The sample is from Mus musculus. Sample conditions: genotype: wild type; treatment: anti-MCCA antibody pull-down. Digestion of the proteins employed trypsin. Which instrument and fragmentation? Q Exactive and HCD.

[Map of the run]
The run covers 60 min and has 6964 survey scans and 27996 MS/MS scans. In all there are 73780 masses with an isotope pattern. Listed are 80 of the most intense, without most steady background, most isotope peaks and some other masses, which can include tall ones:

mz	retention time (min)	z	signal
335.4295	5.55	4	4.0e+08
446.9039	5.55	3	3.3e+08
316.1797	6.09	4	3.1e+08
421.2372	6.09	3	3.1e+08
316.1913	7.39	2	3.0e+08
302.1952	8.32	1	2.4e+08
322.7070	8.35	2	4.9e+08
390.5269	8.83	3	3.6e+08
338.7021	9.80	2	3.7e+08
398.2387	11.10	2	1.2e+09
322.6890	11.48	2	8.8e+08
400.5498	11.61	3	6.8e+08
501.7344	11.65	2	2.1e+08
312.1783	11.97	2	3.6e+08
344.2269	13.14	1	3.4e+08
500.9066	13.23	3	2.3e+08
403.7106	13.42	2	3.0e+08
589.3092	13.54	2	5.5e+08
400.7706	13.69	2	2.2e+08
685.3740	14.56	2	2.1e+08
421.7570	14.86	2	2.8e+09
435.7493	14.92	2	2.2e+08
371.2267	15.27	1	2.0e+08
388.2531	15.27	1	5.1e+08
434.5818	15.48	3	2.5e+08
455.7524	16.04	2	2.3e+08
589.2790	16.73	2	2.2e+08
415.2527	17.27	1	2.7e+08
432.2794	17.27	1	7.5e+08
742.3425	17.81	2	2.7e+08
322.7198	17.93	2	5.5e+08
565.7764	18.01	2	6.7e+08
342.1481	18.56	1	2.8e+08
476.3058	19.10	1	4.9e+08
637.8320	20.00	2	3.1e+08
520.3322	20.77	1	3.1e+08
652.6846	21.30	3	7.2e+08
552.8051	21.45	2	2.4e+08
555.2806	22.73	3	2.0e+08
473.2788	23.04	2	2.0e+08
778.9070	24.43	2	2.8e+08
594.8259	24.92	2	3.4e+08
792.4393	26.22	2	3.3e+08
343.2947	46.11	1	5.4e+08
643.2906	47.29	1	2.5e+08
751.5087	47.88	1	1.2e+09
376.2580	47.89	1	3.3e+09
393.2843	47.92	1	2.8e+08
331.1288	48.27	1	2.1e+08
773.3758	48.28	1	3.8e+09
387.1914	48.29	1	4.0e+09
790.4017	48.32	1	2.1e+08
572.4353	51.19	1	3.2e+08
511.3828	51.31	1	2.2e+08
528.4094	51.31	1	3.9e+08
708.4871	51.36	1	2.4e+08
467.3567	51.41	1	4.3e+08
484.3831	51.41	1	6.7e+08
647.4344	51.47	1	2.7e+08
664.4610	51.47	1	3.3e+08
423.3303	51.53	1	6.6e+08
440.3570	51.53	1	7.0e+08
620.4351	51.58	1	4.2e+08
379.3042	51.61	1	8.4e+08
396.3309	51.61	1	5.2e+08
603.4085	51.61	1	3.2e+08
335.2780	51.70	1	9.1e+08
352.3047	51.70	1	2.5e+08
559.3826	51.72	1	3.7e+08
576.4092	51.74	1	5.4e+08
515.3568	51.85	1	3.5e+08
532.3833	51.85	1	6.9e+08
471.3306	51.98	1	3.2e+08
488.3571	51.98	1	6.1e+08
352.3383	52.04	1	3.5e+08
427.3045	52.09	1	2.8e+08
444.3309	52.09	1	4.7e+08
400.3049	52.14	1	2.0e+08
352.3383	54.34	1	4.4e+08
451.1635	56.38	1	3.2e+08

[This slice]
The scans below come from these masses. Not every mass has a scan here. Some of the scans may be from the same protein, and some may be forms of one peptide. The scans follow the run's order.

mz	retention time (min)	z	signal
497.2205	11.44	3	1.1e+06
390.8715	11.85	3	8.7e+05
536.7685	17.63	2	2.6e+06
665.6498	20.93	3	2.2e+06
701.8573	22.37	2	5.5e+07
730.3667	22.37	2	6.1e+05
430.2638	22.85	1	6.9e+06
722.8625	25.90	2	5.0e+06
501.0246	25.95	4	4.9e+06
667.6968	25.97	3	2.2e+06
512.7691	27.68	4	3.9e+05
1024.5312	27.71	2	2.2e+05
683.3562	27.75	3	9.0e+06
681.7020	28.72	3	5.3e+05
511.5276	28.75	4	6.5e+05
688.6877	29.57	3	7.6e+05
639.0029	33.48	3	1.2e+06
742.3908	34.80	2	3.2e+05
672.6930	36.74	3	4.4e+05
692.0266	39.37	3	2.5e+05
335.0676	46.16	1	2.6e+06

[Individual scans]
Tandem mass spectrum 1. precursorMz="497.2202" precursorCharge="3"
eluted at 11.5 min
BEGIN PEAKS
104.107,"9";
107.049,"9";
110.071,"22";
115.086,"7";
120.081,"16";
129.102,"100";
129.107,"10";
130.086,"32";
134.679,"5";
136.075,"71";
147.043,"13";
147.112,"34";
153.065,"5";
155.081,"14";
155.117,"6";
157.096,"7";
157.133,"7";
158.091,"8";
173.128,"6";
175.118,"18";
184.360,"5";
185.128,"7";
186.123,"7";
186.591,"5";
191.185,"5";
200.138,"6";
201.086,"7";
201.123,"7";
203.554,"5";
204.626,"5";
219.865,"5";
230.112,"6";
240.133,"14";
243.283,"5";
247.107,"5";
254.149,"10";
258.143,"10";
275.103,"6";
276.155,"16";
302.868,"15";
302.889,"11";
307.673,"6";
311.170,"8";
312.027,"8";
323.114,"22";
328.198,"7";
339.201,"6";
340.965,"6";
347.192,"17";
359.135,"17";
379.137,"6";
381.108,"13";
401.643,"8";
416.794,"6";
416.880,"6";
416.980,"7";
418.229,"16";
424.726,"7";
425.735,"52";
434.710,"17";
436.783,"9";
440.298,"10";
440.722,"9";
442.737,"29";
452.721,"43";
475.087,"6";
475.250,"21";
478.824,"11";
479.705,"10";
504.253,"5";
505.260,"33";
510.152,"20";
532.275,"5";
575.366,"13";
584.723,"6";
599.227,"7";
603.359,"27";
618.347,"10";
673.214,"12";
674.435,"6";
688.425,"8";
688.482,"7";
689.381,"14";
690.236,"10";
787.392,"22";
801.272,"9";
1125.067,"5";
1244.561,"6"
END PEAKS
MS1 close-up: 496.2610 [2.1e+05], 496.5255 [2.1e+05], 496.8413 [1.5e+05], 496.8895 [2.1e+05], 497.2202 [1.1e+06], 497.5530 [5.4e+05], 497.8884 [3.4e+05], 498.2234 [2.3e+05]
Matched peaks: 129.10 (y1-H2O), 130.09 (y1-NH3), 136.08 (immonium Y), 147.11 (y1), 200.14 (b2), 230.11 (internal-SAA), 258.14 (y2-H2O), 276.16 (y2), 311.17 (b3-NH3), 328.20 (b3), 347.19 (y3), 418.23 (y4), 505.26 (y5), 510.15 (b4), 618.35 (y6), 673.21 (b5), 689.38 (y7), 801.27 (b6)
Ranking:
  AKQEYQALSAAEK plus an iron(III) ion in place of three protons (+52.911 Da), site not determined, probability 90%

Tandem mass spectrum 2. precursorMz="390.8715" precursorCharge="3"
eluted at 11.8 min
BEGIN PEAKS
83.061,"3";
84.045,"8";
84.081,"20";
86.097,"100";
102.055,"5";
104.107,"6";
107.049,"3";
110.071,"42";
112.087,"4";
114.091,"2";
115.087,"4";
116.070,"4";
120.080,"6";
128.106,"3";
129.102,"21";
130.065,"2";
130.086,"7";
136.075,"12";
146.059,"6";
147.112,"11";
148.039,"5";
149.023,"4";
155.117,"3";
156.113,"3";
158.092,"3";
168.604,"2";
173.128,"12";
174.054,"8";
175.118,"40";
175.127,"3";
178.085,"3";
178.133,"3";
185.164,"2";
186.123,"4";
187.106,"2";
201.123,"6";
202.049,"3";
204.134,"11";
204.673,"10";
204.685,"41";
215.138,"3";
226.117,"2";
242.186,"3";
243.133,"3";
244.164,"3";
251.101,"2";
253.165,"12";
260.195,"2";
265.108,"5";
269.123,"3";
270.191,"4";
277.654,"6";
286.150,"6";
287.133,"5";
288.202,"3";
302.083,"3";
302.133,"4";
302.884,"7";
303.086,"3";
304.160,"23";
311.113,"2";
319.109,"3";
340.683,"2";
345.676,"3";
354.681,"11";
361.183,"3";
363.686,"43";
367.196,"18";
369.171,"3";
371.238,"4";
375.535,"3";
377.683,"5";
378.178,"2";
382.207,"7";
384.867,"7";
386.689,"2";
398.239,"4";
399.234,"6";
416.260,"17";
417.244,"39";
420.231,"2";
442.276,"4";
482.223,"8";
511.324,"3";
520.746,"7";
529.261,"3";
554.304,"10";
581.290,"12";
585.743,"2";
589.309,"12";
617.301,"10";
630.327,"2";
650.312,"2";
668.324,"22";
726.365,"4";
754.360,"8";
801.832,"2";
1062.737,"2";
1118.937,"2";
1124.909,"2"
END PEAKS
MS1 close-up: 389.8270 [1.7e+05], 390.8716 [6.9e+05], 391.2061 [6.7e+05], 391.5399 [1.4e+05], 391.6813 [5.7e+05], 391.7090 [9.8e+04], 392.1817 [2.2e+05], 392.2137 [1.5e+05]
Matched peaks: 84.05 (immonium E-H2O), 86.10 (immonium L/I), 102.06 (immonium E), 110.07 (immonium H), 112.09 (immonium R-NH3), 158.09 (y1-NH3), 175.12 (y1), 215.14 (internal-LE-CO), 243.13 (internal-LE), 253.17 (b2-NH3), 270.19 (b2), 277.65 (y4^2+), 286.15 (y2-H2O), 287.13 (y2-NH3), 304.16 (y2), 369.17 (b5-NH3^2+), 371.24 (a3), 377.68 (b5^2+), 378.18 (y5-NH3^2+), 382.21 (b3-NH3), 384.87 (prec-H2O^3+), 386.69 (y5^2+), 399.23 (b3), 417.24 (y3), 520.75 (y7-NH3^2+), 529.26 (y7^2+), 554.30 (y4), 589.31 (a4), 617.30 (b4), 726.37 (a5), 754.36 (b5)
Ranking:
  LREW(diox)HLER, probability 90%

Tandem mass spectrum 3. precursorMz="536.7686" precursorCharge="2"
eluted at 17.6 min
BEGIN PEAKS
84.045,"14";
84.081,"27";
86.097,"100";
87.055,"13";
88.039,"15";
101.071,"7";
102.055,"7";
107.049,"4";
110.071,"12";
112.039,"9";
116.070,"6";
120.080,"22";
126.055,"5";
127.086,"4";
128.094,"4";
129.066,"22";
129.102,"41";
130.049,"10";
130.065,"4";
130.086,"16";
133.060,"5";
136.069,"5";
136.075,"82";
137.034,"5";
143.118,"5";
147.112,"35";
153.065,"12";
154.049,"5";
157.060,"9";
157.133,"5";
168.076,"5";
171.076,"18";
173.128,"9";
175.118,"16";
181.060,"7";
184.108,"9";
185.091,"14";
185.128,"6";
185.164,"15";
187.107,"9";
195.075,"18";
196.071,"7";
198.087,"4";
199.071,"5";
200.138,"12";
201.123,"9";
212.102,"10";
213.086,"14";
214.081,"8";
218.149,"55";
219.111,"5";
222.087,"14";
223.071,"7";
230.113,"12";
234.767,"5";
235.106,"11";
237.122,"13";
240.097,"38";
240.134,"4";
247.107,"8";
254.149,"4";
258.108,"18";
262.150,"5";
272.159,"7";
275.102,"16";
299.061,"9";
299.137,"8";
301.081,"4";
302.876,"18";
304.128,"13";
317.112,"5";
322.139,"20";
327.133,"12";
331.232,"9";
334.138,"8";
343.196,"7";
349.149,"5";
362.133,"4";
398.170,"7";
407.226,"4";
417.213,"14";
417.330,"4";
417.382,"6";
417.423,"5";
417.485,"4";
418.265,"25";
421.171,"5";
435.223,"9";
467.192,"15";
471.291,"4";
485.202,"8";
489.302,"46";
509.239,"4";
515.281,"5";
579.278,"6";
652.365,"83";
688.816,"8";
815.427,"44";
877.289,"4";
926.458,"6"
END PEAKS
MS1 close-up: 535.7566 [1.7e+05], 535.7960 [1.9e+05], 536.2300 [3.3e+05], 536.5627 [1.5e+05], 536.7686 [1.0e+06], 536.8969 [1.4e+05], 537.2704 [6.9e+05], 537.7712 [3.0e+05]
Matched peaks: 84.08 (immonium K-NH3), 86.10 (immonium L/I), 87.06 (immonium N), 129.07 (a1), 129.10 (y1-H2O), 130.09 (y1-NH3), 136.08 (immonium Y), 147.11 (y1), 157.06 (b1), 157.13 (internal-IA-CO), 185.13 (internal-IA), 200.14 (y2-H2O), 201.12 (y2-NH3), 218.15 (y2), 230.11 (a2), 235.11 (internal-YA), 240.10 (b2-H2O), 254.15 (internal-ASI-H2O), 258.11 (b2), 272.16 (internal-ASI), 299.14 (internal-YY-CO), 304.13 (internal-YAS-H2O), 322.14 (internal-YAS), 327.13 (internal-YY), 331.23 (y3), 343.20 (internal-ASIA), 398.17 (internal-YYA), 418.27 (y4), 421.17 (b3), 435.22 (internal-YASI), 471.29 (y5-H2O), 485.20 (internal-YYAS), 489.30 (y5), 652.37 (y6), 815.43 (y7)
Ranking:
  (ac)-NTYYASIAK, probability 90%

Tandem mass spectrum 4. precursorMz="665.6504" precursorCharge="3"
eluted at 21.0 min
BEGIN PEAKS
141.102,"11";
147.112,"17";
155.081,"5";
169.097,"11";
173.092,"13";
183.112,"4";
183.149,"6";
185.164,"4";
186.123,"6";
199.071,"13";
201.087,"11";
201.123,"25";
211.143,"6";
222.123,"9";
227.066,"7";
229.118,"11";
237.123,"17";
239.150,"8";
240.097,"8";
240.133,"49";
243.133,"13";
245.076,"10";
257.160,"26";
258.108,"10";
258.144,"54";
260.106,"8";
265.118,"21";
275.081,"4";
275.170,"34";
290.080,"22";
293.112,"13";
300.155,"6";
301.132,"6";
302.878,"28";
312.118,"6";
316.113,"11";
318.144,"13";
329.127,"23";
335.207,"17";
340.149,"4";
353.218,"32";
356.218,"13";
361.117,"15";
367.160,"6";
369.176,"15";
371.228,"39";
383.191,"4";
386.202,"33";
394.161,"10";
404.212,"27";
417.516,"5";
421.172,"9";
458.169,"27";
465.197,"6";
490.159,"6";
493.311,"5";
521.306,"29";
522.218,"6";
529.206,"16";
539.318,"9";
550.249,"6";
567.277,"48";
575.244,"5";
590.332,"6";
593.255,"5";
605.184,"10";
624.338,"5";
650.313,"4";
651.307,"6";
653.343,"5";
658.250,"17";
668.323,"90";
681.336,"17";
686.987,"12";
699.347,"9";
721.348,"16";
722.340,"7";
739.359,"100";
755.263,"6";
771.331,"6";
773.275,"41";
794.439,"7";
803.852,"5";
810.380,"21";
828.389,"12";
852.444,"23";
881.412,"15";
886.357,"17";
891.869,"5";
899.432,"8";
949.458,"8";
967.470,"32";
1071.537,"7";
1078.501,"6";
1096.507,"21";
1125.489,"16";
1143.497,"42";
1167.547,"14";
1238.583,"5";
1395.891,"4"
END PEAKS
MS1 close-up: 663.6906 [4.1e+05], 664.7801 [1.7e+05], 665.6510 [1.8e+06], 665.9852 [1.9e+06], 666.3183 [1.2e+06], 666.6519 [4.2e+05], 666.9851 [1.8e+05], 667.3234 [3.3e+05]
Matched peaks: 141.10 (internal-PA-CO), 147.11 (y1), 155.08 (internal-AT-H2O), 169.10 (internal-PA), 173.09 (internal-AT), 183.15 (internal-LP-CO), 201.09 (internal-EA), 201.12 (internal-DL-CO), 211.14 (internal-LP), 227.07 (internal-ED-H2O), 229.12 (internal-DL), 237.12 (internal-TY-CO), 240.10 (internal-EQ-H2O), 240.13 (b2-H2O), 245.08 (internal-ED), 257.16 (y2-H2O), 258.11 (internal-EQ), 258.14 (b2), 265.12 (internal-TY), 275.17 (y2), 290.08 (internal-C(cam)E), 293.11 (internal-YE), 300.16 (internal-DLA), 316.11 (internal-AED), 329.13 (internal-PAC(cam)), 353.22 (b3-H2O), 361.12 (internal-AC(cam)E), 371.23 (b3), 386.20 (y3-H2O), 394.16 (internal-TYE), 404.21 (y3), 421.17 (internal-YEQ), 458.17 (internal-PAC(cam)E), 465.20 (internal-ATYE), 490.16 (internal-C(cam)EAE), 521.31 (b5-H2O), 522.22 (internal-TYEQ), 529.21 (internal-PAC(cam)EA), 539.32 (b5), 550.25 (y4-NH3), 567.28 (y4), 650.31 (y5-H2O), 658.25 (internal-PAC(cam)EAE), 668.32 (y5), 681.34 (b6-H2O), 699.35 (b6), 721.35 (y6-H2O), 722.34 (y6-NH3), 739.36 (y6), 803.85 (y14-H2O^2+), 810.38 (b7-H2O), 828.39 (b7), 852.44 (y7), 881.41 (b8-H2O), 899.43 (b8), 949.46 (y8-H2O), 967.47 (y8), 1078.50 (y9-H2O), 1096.51 (y9), 1125.49 (b10-H2O), 1143.50 (b10), 1167.55 (y10)
Ranking:
  EKLPAC(cam)EAEDLATYEQK, probability 99%

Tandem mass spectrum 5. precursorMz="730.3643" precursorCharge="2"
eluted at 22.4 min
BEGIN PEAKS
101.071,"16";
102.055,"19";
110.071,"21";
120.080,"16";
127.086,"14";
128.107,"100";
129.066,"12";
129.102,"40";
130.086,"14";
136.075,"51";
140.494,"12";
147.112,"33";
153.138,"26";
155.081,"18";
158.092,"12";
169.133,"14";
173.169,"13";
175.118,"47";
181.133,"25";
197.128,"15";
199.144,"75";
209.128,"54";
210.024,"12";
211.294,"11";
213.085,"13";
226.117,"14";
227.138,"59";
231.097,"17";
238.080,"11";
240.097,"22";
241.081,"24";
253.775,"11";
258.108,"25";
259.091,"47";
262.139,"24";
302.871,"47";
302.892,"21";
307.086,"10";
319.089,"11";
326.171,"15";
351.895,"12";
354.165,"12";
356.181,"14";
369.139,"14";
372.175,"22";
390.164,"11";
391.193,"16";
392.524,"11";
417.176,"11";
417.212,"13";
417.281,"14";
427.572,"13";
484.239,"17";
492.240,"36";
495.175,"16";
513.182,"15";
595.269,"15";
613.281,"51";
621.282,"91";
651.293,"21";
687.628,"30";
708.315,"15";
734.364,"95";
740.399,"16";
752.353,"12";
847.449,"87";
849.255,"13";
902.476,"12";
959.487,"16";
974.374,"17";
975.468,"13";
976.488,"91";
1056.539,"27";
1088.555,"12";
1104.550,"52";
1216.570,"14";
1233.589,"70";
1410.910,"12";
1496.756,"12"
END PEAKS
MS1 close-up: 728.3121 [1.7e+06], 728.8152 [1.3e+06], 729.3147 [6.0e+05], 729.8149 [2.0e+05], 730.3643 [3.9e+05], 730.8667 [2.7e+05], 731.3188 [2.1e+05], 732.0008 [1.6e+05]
Matched peaks: 101.07 (immonium Q), 102.06 (immonium E), 128.11 (a1), 158.09 (y1-NH3), 175.12 (y1), 199.14 (a2), 209.13 (b2-H2O), 213.09 (internal-ET-H2O), 227.14 (b2), 231.10 (internal-ET), 240.10 (internal-EQ-H2O), 258.11 (internal-EQ), 356.18 (b3), 391.19 (y3), 484.24 (b4), 492.24 (y4), 595.27 (b5-H2O), 613.28 (b5), 621.28 (y5), 734.36 (y6), 847.45 (y7), 976.49 (y8), 1104.55 (y9), 1216.57 (y10-NH3), 1233.59 (y10)
Ranking:
  (ac)-LAEQELIETSER, probability 85%
  another sequence or form, probability 15%

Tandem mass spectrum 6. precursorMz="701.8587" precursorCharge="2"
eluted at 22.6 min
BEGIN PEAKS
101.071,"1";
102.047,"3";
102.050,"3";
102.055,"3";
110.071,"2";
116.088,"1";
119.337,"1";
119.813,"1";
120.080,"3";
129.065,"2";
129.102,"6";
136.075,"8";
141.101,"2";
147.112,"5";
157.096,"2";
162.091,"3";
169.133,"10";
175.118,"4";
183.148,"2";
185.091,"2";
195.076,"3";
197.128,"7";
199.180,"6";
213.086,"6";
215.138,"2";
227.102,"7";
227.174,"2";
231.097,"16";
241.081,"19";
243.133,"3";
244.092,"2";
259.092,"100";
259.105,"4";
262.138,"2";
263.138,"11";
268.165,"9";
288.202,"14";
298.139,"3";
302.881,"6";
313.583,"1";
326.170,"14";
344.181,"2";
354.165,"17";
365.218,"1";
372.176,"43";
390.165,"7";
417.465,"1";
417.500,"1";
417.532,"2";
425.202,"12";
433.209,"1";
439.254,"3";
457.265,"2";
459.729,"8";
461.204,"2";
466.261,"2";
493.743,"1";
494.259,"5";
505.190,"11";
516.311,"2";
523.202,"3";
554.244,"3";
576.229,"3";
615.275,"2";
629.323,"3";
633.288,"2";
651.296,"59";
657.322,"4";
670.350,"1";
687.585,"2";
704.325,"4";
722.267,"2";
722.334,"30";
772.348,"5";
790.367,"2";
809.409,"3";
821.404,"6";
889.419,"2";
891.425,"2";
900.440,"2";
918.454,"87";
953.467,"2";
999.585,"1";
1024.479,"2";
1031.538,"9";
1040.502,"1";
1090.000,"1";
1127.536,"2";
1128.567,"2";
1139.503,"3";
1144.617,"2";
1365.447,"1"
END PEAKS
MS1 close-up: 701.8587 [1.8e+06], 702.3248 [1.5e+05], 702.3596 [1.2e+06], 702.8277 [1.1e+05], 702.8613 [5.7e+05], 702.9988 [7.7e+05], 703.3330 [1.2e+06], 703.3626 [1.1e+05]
Matched peaks: 102.06 (a1), 129.10 (y1-H2O), 136.08 (immonium Y), 147.11 (y1), 169.13 (internal-PV-CO), 197.13 (internal-PV), 199.18 (internal-II-CO), 215.14 (internal-EI-CO), 227.10 (internal-PE), 227.17 (internal-II), 231.10 (a2), 241.08 (b2-H2O), 243.13 (internal-EI), 259.09 (b2), 262.14 (y2), 268.17 (internal-PVA), 298.14 (internal-APE), 344.18 (a3), 354.17 (b3-H2O), 365.22 (internal-PVAP), 372.18 (b3), 390.17 (internal-PEY), 425.20 (y3), 459.73 (y8^2+), 461.20 (internal-APEY), 494.26 (internal-PVAPE), 505.19 (internal-PEYD), 554.24 (y4), 633.29 (y5-H2O), 651.30 (y5), 657.32 (internal-PVAPEY), 704.33 (y6-H2O), 722.33 (y6), 821.40 (y7), 900.44 (y8-H2O), 918.45 (y8), 1031.54 (y9), 1144.62 (y10)
Ranking:
  EEIIPVAPEYDK, probability 99%

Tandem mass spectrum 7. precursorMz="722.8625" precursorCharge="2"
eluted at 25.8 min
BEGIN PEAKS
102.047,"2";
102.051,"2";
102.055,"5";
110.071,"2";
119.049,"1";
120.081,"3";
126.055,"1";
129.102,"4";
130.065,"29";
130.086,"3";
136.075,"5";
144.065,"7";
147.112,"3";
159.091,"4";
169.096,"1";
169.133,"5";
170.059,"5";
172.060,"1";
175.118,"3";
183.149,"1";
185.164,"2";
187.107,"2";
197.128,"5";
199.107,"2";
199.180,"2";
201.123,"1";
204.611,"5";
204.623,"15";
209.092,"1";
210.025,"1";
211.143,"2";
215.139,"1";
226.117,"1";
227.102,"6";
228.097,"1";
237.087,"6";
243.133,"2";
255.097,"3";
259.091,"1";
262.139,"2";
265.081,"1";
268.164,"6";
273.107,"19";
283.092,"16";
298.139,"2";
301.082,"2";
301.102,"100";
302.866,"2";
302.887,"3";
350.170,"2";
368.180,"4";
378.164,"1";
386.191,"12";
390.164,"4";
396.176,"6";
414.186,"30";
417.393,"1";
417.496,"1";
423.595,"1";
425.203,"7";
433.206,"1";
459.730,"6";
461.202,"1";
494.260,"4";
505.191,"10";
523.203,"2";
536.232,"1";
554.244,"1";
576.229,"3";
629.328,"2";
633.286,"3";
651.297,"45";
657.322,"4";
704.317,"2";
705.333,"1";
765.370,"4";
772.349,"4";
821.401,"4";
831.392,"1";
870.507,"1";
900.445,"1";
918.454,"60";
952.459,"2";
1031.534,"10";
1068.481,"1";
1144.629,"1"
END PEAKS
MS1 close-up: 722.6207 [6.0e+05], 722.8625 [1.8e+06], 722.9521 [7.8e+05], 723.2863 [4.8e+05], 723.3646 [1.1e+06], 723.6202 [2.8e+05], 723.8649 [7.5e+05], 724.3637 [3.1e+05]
Against scan 6, this peptide measures about 42.01 Da heavier. Recurring here: scan 6's y3, y4, y5, y7, y8, y8^2+, y9 and y10. Shifted by that mass: scan 6's b2 to 301.10, b3 to 414.19.
Matched peaks: 102.06 (immonium E), 129.10 (y1-H2O), 130.09 (y1-NH3), 136.08 (immonium Y), 144.07 (a1), 147.11 (y1), 169.10 (internal-AP), 169.13 (internal-PV-CO), 172.06 (b1), 183.15 (internal-IP-CO), 197.13 (internal-PV), 199.11 (internal-PE-CO), 209.09 (internal-PE-H2O), 211.14 (internal-IP), 215.14 (internal-EI-CO), 227.10 (internal-PE), 243.13 (internal-EI), 262.14 (y2), 268.16 (internal-PVA), 273.11 (a2), 283.09 (b2-H2O), 298.14 (internal-APE), 301.10 (b2), 386.19 (a3), 390.16 (internal-PEY), 396.18 (b3-H2O), 414.19 (b3), 425.20 (y3), 459.73 (y8^2+), 461.20 (internal-APEY), 494.26 (internal-PVAPE), 505.19 (internal-PEYD), 536.23 (y4-H2O), 554.24 (y4), 633.29 (y5-H2O), 651.30 (y5), 657.32 (internal-PVAPEY), 704.32 (y6-H2O), 821.40 (y7), 900.45 (y8-H2O), 918.45 (y8), 1031.53 (y9), 1144.63 (y10)
Ranking:
  (ac)-EEIIPVAPEYDK, probability 90%

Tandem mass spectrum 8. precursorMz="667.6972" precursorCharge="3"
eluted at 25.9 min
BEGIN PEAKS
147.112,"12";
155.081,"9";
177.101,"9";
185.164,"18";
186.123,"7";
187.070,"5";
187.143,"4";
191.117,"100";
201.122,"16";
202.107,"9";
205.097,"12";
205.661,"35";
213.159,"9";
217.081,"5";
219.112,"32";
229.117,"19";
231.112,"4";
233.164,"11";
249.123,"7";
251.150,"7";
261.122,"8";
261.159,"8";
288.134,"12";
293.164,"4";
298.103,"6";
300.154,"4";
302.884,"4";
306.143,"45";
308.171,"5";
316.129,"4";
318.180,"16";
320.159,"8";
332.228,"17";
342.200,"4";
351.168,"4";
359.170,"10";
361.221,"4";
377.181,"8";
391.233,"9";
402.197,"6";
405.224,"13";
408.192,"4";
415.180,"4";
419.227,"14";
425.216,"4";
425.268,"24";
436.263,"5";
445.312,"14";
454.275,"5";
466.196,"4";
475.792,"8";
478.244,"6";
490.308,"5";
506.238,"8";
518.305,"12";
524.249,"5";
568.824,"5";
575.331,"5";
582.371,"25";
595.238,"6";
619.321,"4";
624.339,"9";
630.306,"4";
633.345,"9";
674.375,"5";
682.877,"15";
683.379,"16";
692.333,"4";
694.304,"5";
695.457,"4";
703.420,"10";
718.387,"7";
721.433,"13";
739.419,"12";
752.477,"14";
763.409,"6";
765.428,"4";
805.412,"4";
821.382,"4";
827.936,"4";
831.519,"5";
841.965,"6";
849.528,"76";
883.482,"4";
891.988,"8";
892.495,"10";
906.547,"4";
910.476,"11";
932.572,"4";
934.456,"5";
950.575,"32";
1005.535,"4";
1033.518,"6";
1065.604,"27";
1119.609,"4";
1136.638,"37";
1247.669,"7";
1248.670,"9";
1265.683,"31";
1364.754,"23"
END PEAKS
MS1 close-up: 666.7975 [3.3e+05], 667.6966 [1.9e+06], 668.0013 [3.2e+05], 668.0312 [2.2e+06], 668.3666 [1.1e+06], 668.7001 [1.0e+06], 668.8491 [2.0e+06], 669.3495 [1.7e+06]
Matched peaks: 147.11 (y1), 155.08 (internal-PG), 177.10 (internal-GF-CO), 185.16 (internal-IV-CO), 186.12 (internal-GK), 187.07 (internal-AD), 191.12 (a2), 201.12 (internal-VE-CO), 205.10 (internal-GF), 213.16 (internal-IV), 217.08 (internal-DT), 219.11 (b2), 229.12 (internal-VE), 231.11 (internal-FT-H2O), 233.16 (internal-FI-CO), 249.12 (internal-FT), 251.15 (internal-IH), 261.16 (internal-FI), 288.13 (internal-FTG-H2O), 300.15 (internal-VEA), 306.14 (internal-FTG), 308.17 (internal-GIH), 318.18 (internal-GFI), 320.16 (b3), 332.23 (y3), 342.20 (internal-IVE), 359.17 (b4-H2O), 377.18 (b4), 405.22 (internal-PGIH), 415.18 (internal-VEAD), 419.23 (internal-TGFI), 425.27 (y8^2+), 436.26 (internal-HIGK), 445.31 (y4), 475.79 (y9^2+), 506.24 (b5-H2O), 518.31 (internal-PGIHI), 524.25 (b5), 568.82 (y11^2+), 575.33 (internal-PGIHIG), 582.37 (y5), 619.32 (b6-H2O), 624.34 (y12-H2O^2+), 633.35 (y12^2+), 682.88 (y13^2+), 683.38 (y13^2+ iso1), 695.46 (y6), 718.39 (b7-H2O), 739.42 (y14^2+), 752.48 (y7), 849.53 (y8), 883.48 (y17-NH3^2+), 891.99 (y17^2+), 892.50 (y17^2+ iso1), 932.57 (y9-H2O), 950.58 (y9), 1065.60 (y10), 1119.61 (y11-NH3), 1136.64 (y11), 1247.67 (y12-H2O), 1248.67 (y12-H2O iso1), 1265.68 (y12), 1364.75 (y13)
Ranking:
  AFTGFIVEADTPGIHIGKK, probability 99%

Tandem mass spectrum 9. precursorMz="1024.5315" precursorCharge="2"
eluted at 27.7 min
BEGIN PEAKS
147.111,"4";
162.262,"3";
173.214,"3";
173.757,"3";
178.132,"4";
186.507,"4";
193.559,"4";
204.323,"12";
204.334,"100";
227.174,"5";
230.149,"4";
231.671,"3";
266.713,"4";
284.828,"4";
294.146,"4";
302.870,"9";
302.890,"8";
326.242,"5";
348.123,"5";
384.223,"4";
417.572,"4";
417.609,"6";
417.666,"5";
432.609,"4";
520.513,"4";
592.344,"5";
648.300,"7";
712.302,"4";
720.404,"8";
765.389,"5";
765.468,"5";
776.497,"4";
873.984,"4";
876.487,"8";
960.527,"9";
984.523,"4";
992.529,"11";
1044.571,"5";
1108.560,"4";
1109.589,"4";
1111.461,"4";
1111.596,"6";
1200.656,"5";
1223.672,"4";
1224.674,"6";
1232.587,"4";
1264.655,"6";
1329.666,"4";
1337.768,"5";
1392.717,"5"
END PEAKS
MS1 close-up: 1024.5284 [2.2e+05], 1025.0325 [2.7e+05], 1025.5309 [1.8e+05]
Matched peaks: 147.11 (y1), 227.17 (b2), 230.15 (y2-CH4SO), 294.15 (y2), 326.24 (b3), 592.34 (b5), 648.30 (y6-CH4SO), 712.30 (y6), 720.40 (b6), 876.49 (b8), 992.53 (prec-CH4SO^2+), 1108.56 (y10-CH4SO), 1223.67 (b11), 1224.67 (b11 iso1), 1264.66 (y12-CH4SO), 1392.72 (y13-CH4SO)
Ranking:
  LLVEHQGVSFLLAEM(ox)AM(ox)K, probability 90%

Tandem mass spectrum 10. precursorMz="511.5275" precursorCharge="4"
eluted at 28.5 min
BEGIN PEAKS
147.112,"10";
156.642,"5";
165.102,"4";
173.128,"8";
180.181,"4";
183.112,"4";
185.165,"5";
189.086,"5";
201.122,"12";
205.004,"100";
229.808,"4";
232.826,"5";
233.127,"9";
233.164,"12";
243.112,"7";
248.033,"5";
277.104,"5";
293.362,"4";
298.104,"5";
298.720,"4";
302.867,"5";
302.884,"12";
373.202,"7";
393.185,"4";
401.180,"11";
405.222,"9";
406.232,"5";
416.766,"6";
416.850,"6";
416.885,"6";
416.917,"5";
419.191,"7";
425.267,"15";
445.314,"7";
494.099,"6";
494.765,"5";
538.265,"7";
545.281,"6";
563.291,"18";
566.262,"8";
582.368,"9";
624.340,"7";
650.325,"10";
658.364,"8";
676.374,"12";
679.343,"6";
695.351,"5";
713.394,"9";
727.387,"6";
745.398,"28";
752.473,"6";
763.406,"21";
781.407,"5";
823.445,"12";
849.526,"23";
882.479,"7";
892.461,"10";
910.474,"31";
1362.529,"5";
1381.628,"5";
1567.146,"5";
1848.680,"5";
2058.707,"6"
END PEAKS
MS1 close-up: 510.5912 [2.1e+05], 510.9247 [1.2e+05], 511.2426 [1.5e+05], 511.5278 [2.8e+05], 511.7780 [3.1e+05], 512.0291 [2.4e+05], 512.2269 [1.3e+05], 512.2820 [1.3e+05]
Matched peaks: 147.11 (y1), 233.13 (a2), 243.11 (b2-H2O), 401.18 (b4-H2O), 405.22 (internal-PGIH), 419.19 (b4), 425.27 (y8^2+), 445.31 (y4), 538.27 (a5), 566.26 (b5), 582.37 (y5), 624.34 (y12-H2O^2+), 679.34 (b6), 752.47 (y7), 849.53 (y8)
Ranking:
  (ac)-AFTGFIVEADTPGIHIGKK, probability 40%
  another sequence or form, probability 60%

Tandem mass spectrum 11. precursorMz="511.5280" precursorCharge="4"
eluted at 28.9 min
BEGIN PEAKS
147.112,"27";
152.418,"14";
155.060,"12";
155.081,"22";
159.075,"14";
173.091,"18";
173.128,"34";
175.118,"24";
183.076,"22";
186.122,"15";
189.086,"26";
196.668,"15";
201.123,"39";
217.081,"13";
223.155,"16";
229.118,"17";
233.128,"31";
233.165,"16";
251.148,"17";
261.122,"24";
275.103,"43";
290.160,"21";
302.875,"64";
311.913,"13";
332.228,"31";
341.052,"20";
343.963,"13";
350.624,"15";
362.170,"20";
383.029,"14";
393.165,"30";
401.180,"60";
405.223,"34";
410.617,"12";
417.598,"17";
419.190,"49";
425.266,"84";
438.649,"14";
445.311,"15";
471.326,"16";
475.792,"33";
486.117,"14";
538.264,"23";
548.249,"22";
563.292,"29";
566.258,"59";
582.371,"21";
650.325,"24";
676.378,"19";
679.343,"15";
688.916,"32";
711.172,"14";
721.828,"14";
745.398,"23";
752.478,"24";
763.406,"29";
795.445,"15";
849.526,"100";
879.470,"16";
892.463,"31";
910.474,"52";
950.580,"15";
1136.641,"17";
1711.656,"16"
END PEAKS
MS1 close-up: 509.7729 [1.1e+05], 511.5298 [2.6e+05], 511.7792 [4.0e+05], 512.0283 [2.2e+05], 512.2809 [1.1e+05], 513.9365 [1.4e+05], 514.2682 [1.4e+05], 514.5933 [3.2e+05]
Against scan 8, this peptide measures about 42.01 Da heavier. Shared peaks include that scan's y4, y5, y7, y8, y8^2+, y9, y9^2+ and y11. Moved by the same mass: scan 8's b2 to 261.12, b3 to 362.17, b4 to 419.19, b5 to 566.26.
Matched peaks: 147.11 (y1), 233.13 (a2), 261.12 (b2), 332.23 (y3), 362.17 (b3), 401.18 (b4-H2O), 405.22 (internal-PGIH), 419.19 (b4), 425.27 (y8^2+), 445.31 (y4), 475.79 (y9^2+), 538.26 (a5), 548.25 (b5-H2O), 566.26 (b5), 582.37 (y5), 679.34 (b6), 752.48 (y7), 849.53 (y8), 950.58 (y9), 1136.64 (y11)
Ranking:
  (ac)-AFTGFIVEADTPGIHIGKK, probability 90%

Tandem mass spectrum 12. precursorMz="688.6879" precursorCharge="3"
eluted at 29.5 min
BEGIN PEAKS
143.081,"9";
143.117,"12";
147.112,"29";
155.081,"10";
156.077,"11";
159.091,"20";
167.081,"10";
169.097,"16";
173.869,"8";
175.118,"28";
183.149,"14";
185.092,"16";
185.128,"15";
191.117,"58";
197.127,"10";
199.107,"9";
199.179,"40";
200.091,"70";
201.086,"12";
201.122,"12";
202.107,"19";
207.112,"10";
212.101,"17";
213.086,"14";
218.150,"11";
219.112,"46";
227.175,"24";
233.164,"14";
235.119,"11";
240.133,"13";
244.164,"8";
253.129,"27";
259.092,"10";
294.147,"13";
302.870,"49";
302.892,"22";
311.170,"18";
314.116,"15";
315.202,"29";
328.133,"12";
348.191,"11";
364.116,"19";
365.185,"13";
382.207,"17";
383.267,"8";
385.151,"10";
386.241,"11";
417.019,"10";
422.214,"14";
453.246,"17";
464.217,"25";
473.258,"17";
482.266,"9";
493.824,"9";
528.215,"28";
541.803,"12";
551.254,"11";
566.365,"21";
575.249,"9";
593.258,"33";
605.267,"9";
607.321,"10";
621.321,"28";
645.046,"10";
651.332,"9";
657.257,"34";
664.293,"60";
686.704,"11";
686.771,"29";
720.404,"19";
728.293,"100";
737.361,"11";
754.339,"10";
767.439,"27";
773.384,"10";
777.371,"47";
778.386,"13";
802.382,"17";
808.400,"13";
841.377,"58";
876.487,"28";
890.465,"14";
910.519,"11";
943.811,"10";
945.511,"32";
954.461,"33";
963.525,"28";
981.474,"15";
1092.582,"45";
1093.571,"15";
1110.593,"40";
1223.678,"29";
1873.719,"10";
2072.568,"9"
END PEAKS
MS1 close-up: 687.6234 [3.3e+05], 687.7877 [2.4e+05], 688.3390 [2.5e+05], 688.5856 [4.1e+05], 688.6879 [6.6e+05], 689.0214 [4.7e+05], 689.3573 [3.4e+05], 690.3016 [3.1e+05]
Compared with scan 9, the neutral mass is about 15.99 Da heavier. Shared peaks include scan 9's b2, b6, b8, b11, y1 and y2. Shifted by that mass: scan 9's y6 to 728.29.
Matched peaks: 147.11 (y1), 199.18 (a2), 227.18 (b2), 294.15 (y2), 348.19 (internal-SFL), 364.12 (internal-AEM(diox)), 365.19 (y3), 422.21 (internal-HQGV), 464.22 (y4-CH4SO), 473.26 (b9-H2O^2+), 482.27 (b9^2+), 528.22 (y4), 593.26 (y5-CH4SO), 657.26 (y5), 664.29 (y6-CH4SO), 720.40 (b6), 728.29 (y6), 841.38 (y7), 876.49 (b8), 890.47 (y8-CH4SO), 945.51 (b9-H2O), 954.46 (y8), 963.53 (b9), 1092.58 (b10-H2O), 1093.57 (b10-NH3), 1110.59 (b10), 1223.68 (b11)
Ranking:
  LLVEHQGVSFLLAEM(diox)AM(ox)K, probability 90%

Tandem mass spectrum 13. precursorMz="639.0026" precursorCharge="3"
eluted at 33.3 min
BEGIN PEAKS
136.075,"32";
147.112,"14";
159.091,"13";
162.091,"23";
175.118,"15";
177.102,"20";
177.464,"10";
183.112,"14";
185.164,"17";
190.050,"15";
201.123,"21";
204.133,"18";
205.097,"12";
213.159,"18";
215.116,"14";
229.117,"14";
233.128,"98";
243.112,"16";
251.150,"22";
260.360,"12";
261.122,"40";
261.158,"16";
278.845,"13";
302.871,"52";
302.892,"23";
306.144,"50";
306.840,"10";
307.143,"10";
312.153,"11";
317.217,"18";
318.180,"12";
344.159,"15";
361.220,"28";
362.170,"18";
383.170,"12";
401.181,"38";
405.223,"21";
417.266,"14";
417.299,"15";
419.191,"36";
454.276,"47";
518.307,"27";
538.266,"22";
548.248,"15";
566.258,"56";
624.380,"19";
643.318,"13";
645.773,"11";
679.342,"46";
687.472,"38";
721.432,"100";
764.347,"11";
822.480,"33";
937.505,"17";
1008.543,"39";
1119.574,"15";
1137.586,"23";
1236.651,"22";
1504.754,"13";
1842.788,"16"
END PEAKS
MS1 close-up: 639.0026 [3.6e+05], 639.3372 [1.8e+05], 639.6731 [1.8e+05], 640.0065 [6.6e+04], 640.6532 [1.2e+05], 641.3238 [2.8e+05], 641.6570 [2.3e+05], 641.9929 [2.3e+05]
Compared with scan 11, the neutral mass is about 128.10 Da lighter. Recurring here: that scan's b2, b3, b4, b5, b6 and y1. Shifted by that mass: scan 11's y3 to 204.13 (y2 here), y4 to 317.22 (y3 here), y5 to 454.28 (y4 here), y7 to 624.38 (y6 here), y8 to 721.43 (y7 here).
Matched peaks: 147.11 (y1), 177.10 (internal-GF-CO), 185.16 (internal-IV-CO), 201.12 (internal-VE-CO), 204.13 (y2), 205.10 (internal-GF), 213.16 (internal-IV), 229.12 (internal-VE), 233.13 (a2), 243.11 (b2-H2O), 251.15 (internal-IH), 261.12 (b2), 261.16 (internal-FI), 306.14 (internal-FTG), 317.22 (y3), 318.18 (internal-GFI), 344.16 (b3-H2O), 361.22 (y7^2+), 362.17 (b3), 401.18 (b4-H2O), 405.22 (internal-PGIH), 419.19 (b4), 454.28 (y4), 518.31 (internal-PGIHI), 538.27 (a5), 548.25 (b5-H2O), 566.26 (b5), 624.38 (y6), 679.34 (b6), 721.43 (y7), 822.48 (y8), 937.51 (y9), 1008.54 (y10), 1119.57 (y11-H2O), 1137.59 (y11), 1236.65 (y12)
Ranking:
  (ac)-AFTGFIVEADTPGIHIGK, probability 90%

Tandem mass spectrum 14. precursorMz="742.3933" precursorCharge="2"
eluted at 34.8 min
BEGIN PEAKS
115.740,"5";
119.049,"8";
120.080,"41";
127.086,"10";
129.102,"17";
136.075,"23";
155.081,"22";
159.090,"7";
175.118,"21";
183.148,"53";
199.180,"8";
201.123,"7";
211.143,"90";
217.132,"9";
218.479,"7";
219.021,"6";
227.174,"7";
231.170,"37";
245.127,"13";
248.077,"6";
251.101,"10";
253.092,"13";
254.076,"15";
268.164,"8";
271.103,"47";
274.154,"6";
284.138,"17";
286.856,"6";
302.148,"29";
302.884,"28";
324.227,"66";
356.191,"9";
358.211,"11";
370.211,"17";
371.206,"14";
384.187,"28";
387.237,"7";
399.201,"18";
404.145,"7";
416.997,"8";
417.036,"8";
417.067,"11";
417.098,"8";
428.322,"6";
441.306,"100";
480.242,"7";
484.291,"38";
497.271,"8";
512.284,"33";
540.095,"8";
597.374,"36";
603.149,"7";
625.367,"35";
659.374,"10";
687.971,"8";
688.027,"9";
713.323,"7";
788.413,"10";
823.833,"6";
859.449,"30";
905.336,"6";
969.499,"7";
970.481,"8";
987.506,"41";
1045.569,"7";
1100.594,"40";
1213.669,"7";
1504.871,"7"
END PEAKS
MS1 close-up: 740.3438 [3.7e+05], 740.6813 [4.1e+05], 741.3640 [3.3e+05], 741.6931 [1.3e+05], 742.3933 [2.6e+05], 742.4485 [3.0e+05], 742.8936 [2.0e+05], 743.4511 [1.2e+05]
Matched peaks: 175.12 (y1), 253.09 (b2-H2O), 254.08 (b2-NH3), 271.10 (b2), 356.19 (a3), 384.19 (b3), 480.24 (b4-NH3), 497.27 (b4), 659.37 (y5), 788.41 (y6), 859.45 (y7), 969.50 (y8-H2O), 970.48 (y8-NH3), 987.51 (y8), 1100.59 (y9), 1213.67 (y10)
Ranking:
  (ac)-NNLLQAELEELR, probability 60%
  another sequence or form, probability 40%

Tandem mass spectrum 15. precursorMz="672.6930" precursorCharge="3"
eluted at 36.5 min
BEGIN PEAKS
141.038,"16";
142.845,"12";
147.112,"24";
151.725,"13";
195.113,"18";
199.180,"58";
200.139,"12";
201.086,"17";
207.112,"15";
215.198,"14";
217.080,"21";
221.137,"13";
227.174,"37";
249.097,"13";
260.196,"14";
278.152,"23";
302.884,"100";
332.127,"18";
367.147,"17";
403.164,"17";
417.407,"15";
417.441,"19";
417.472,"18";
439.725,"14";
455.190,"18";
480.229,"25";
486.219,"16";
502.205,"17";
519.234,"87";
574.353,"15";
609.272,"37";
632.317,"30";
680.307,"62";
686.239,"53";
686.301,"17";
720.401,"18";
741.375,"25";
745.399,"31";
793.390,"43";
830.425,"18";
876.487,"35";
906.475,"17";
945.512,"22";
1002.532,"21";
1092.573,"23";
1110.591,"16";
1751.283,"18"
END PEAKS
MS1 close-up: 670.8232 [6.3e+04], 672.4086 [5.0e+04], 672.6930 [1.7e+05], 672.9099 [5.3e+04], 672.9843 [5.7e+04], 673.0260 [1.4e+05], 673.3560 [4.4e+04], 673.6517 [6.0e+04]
Against scan 9, the neutral mass is about 31.99 Da lighter. The peaks in common include scan 9's b2, b6, b8 and y1. Moved by the same mass: scan 9's y6 to 680.31.
Matched peaks: 147.11 (y1), 199.18 (a2), 227.17 (b2), 278.15 (y2), 332.13 (internal-AEM), 403.16 (internal-AEMA), 480.23 (y4), 609.27 (y5), 680.31 (y6), 720.40 (b6), 793.39 (y7), 876.49 (b8), 906.48 (y8), 945.51 (b9-H2O), 1092.57 (b10-H2O), 1110.59 (b10)
Ranking:
  LLVEHQGVSFLLAEMAMK, probability 99%

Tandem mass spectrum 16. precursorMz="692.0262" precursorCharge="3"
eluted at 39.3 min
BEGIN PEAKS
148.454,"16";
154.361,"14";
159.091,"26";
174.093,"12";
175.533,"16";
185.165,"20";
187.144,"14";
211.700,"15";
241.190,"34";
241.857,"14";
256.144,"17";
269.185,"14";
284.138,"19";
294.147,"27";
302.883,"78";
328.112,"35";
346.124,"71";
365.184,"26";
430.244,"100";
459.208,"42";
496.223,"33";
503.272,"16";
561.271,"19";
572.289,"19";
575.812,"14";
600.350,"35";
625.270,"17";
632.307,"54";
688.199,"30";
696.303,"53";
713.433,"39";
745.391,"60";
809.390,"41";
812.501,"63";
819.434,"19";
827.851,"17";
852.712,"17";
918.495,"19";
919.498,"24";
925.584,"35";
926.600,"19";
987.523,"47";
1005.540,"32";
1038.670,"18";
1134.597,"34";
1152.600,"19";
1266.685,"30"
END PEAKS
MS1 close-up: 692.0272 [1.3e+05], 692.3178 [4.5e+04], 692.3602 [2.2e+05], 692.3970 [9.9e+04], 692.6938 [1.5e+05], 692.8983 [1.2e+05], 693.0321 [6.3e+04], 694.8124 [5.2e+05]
Matched peaks: 241.19 (a2), 269.19 (b2), 294.15 (y2), 365.18 (y3), 496.22 (y4), 503.27 (b9^2+), 561.27 (y5-CH4SO), 625.27 (y5), 632.31 (y6-CH4SO), 696.30 (y6), 745.39 (b6-NH3), 809.39 (y7), 819.43 (b7), 918.50 (b8), 987.52 (b9-H2O), 1005.54 (b9), 1134.60 (b10-H2O), 1152.60 (b10)
Ranking:
  (ac)-LLVEHQGVSFLLAEMAM(ox)K, probability 75%
  another sequence or form, probability 25%

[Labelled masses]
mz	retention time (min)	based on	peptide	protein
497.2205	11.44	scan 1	AKQEYQALSAAEK + an iron(III) ion in place of three protons (+52.911 Da) (site open)	Mrps27
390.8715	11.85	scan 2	LREW(diox)HLER	Mrps27
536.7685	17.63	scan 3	(ac)-NTYYASIAK	Acadm
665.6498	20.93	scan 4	EKLPAC(cam)EAEDLATYEQK	Mrps27
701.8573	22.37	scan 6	EEIIPVAPEYDK	Acadm
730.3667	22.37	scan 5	(ac)-LAEQELIETSER	Myh6 (or a close relative)
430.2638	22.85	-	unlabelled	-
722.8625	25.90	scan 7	(ac)-EEIIPVAPEYDK	Acadm
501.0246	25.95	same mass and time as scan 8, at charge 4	AFTGFIVEADTPGIHIGKK	Acadm
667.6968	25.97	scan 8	AFTGFIVEADTPGIHIGKK	Acadm
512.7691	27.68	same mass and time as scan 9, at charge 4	LLVEHQGVSFLLAEM(ox)AM(ox)K	Acadm
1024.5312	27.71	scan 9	LLVEHQGVSFLLAEM(ox)AM(ox)K	Acadm
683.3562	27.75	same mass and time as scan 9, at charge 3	LLVEHQGVSFLLAEM(ox)AM(ox)K	Acadm
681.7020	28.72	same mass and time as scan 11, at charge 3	(ac)-AFTGFIVEADTPGIHIGKK	Acadm
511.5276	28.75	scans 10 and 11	(ac)-AFTGFIVEADTPGIHIGKK	Acadm
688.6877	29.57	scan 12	LLVEHQGVSFLLAEM(diox)AM(ox)K	Acadm
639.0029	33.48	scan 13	(ac)-AFTGFIVEADTPGIHIGK	Acadm
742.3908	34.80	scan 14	(ac)-NNLLQAELEELR (uncertain)	Myh6 (or a close relative), if the peptide is right
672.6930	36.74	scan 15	LLVEHQGVSFLLAEMAMK	Acadm
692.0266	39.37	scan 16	(ac)-LLVEHQGVSFLLAEMAM(ox)K (uncertain)	Acadm, if the peptide is right
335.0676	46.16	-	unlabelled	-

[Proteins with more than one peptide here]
- Scans 1, 2 and 4: 3 peptides of Small ribosomal subunit protein mS27 (Mrps27, Q8BK72). These scans cover residues 363-387 and 401-413 of its 415 residues.
- Scans 3, 6, 7, 8, 9, 11, 12, 13 and 15: 5 peptides of Medium-chain specific acyl-CoA dehydrogenase, mitochondrial (Acadm, P45952). These scans cover residues 58-69, 218-236, 312-329 and 350-358 of its 421 residues. Scans 10 and 16 may belong here too.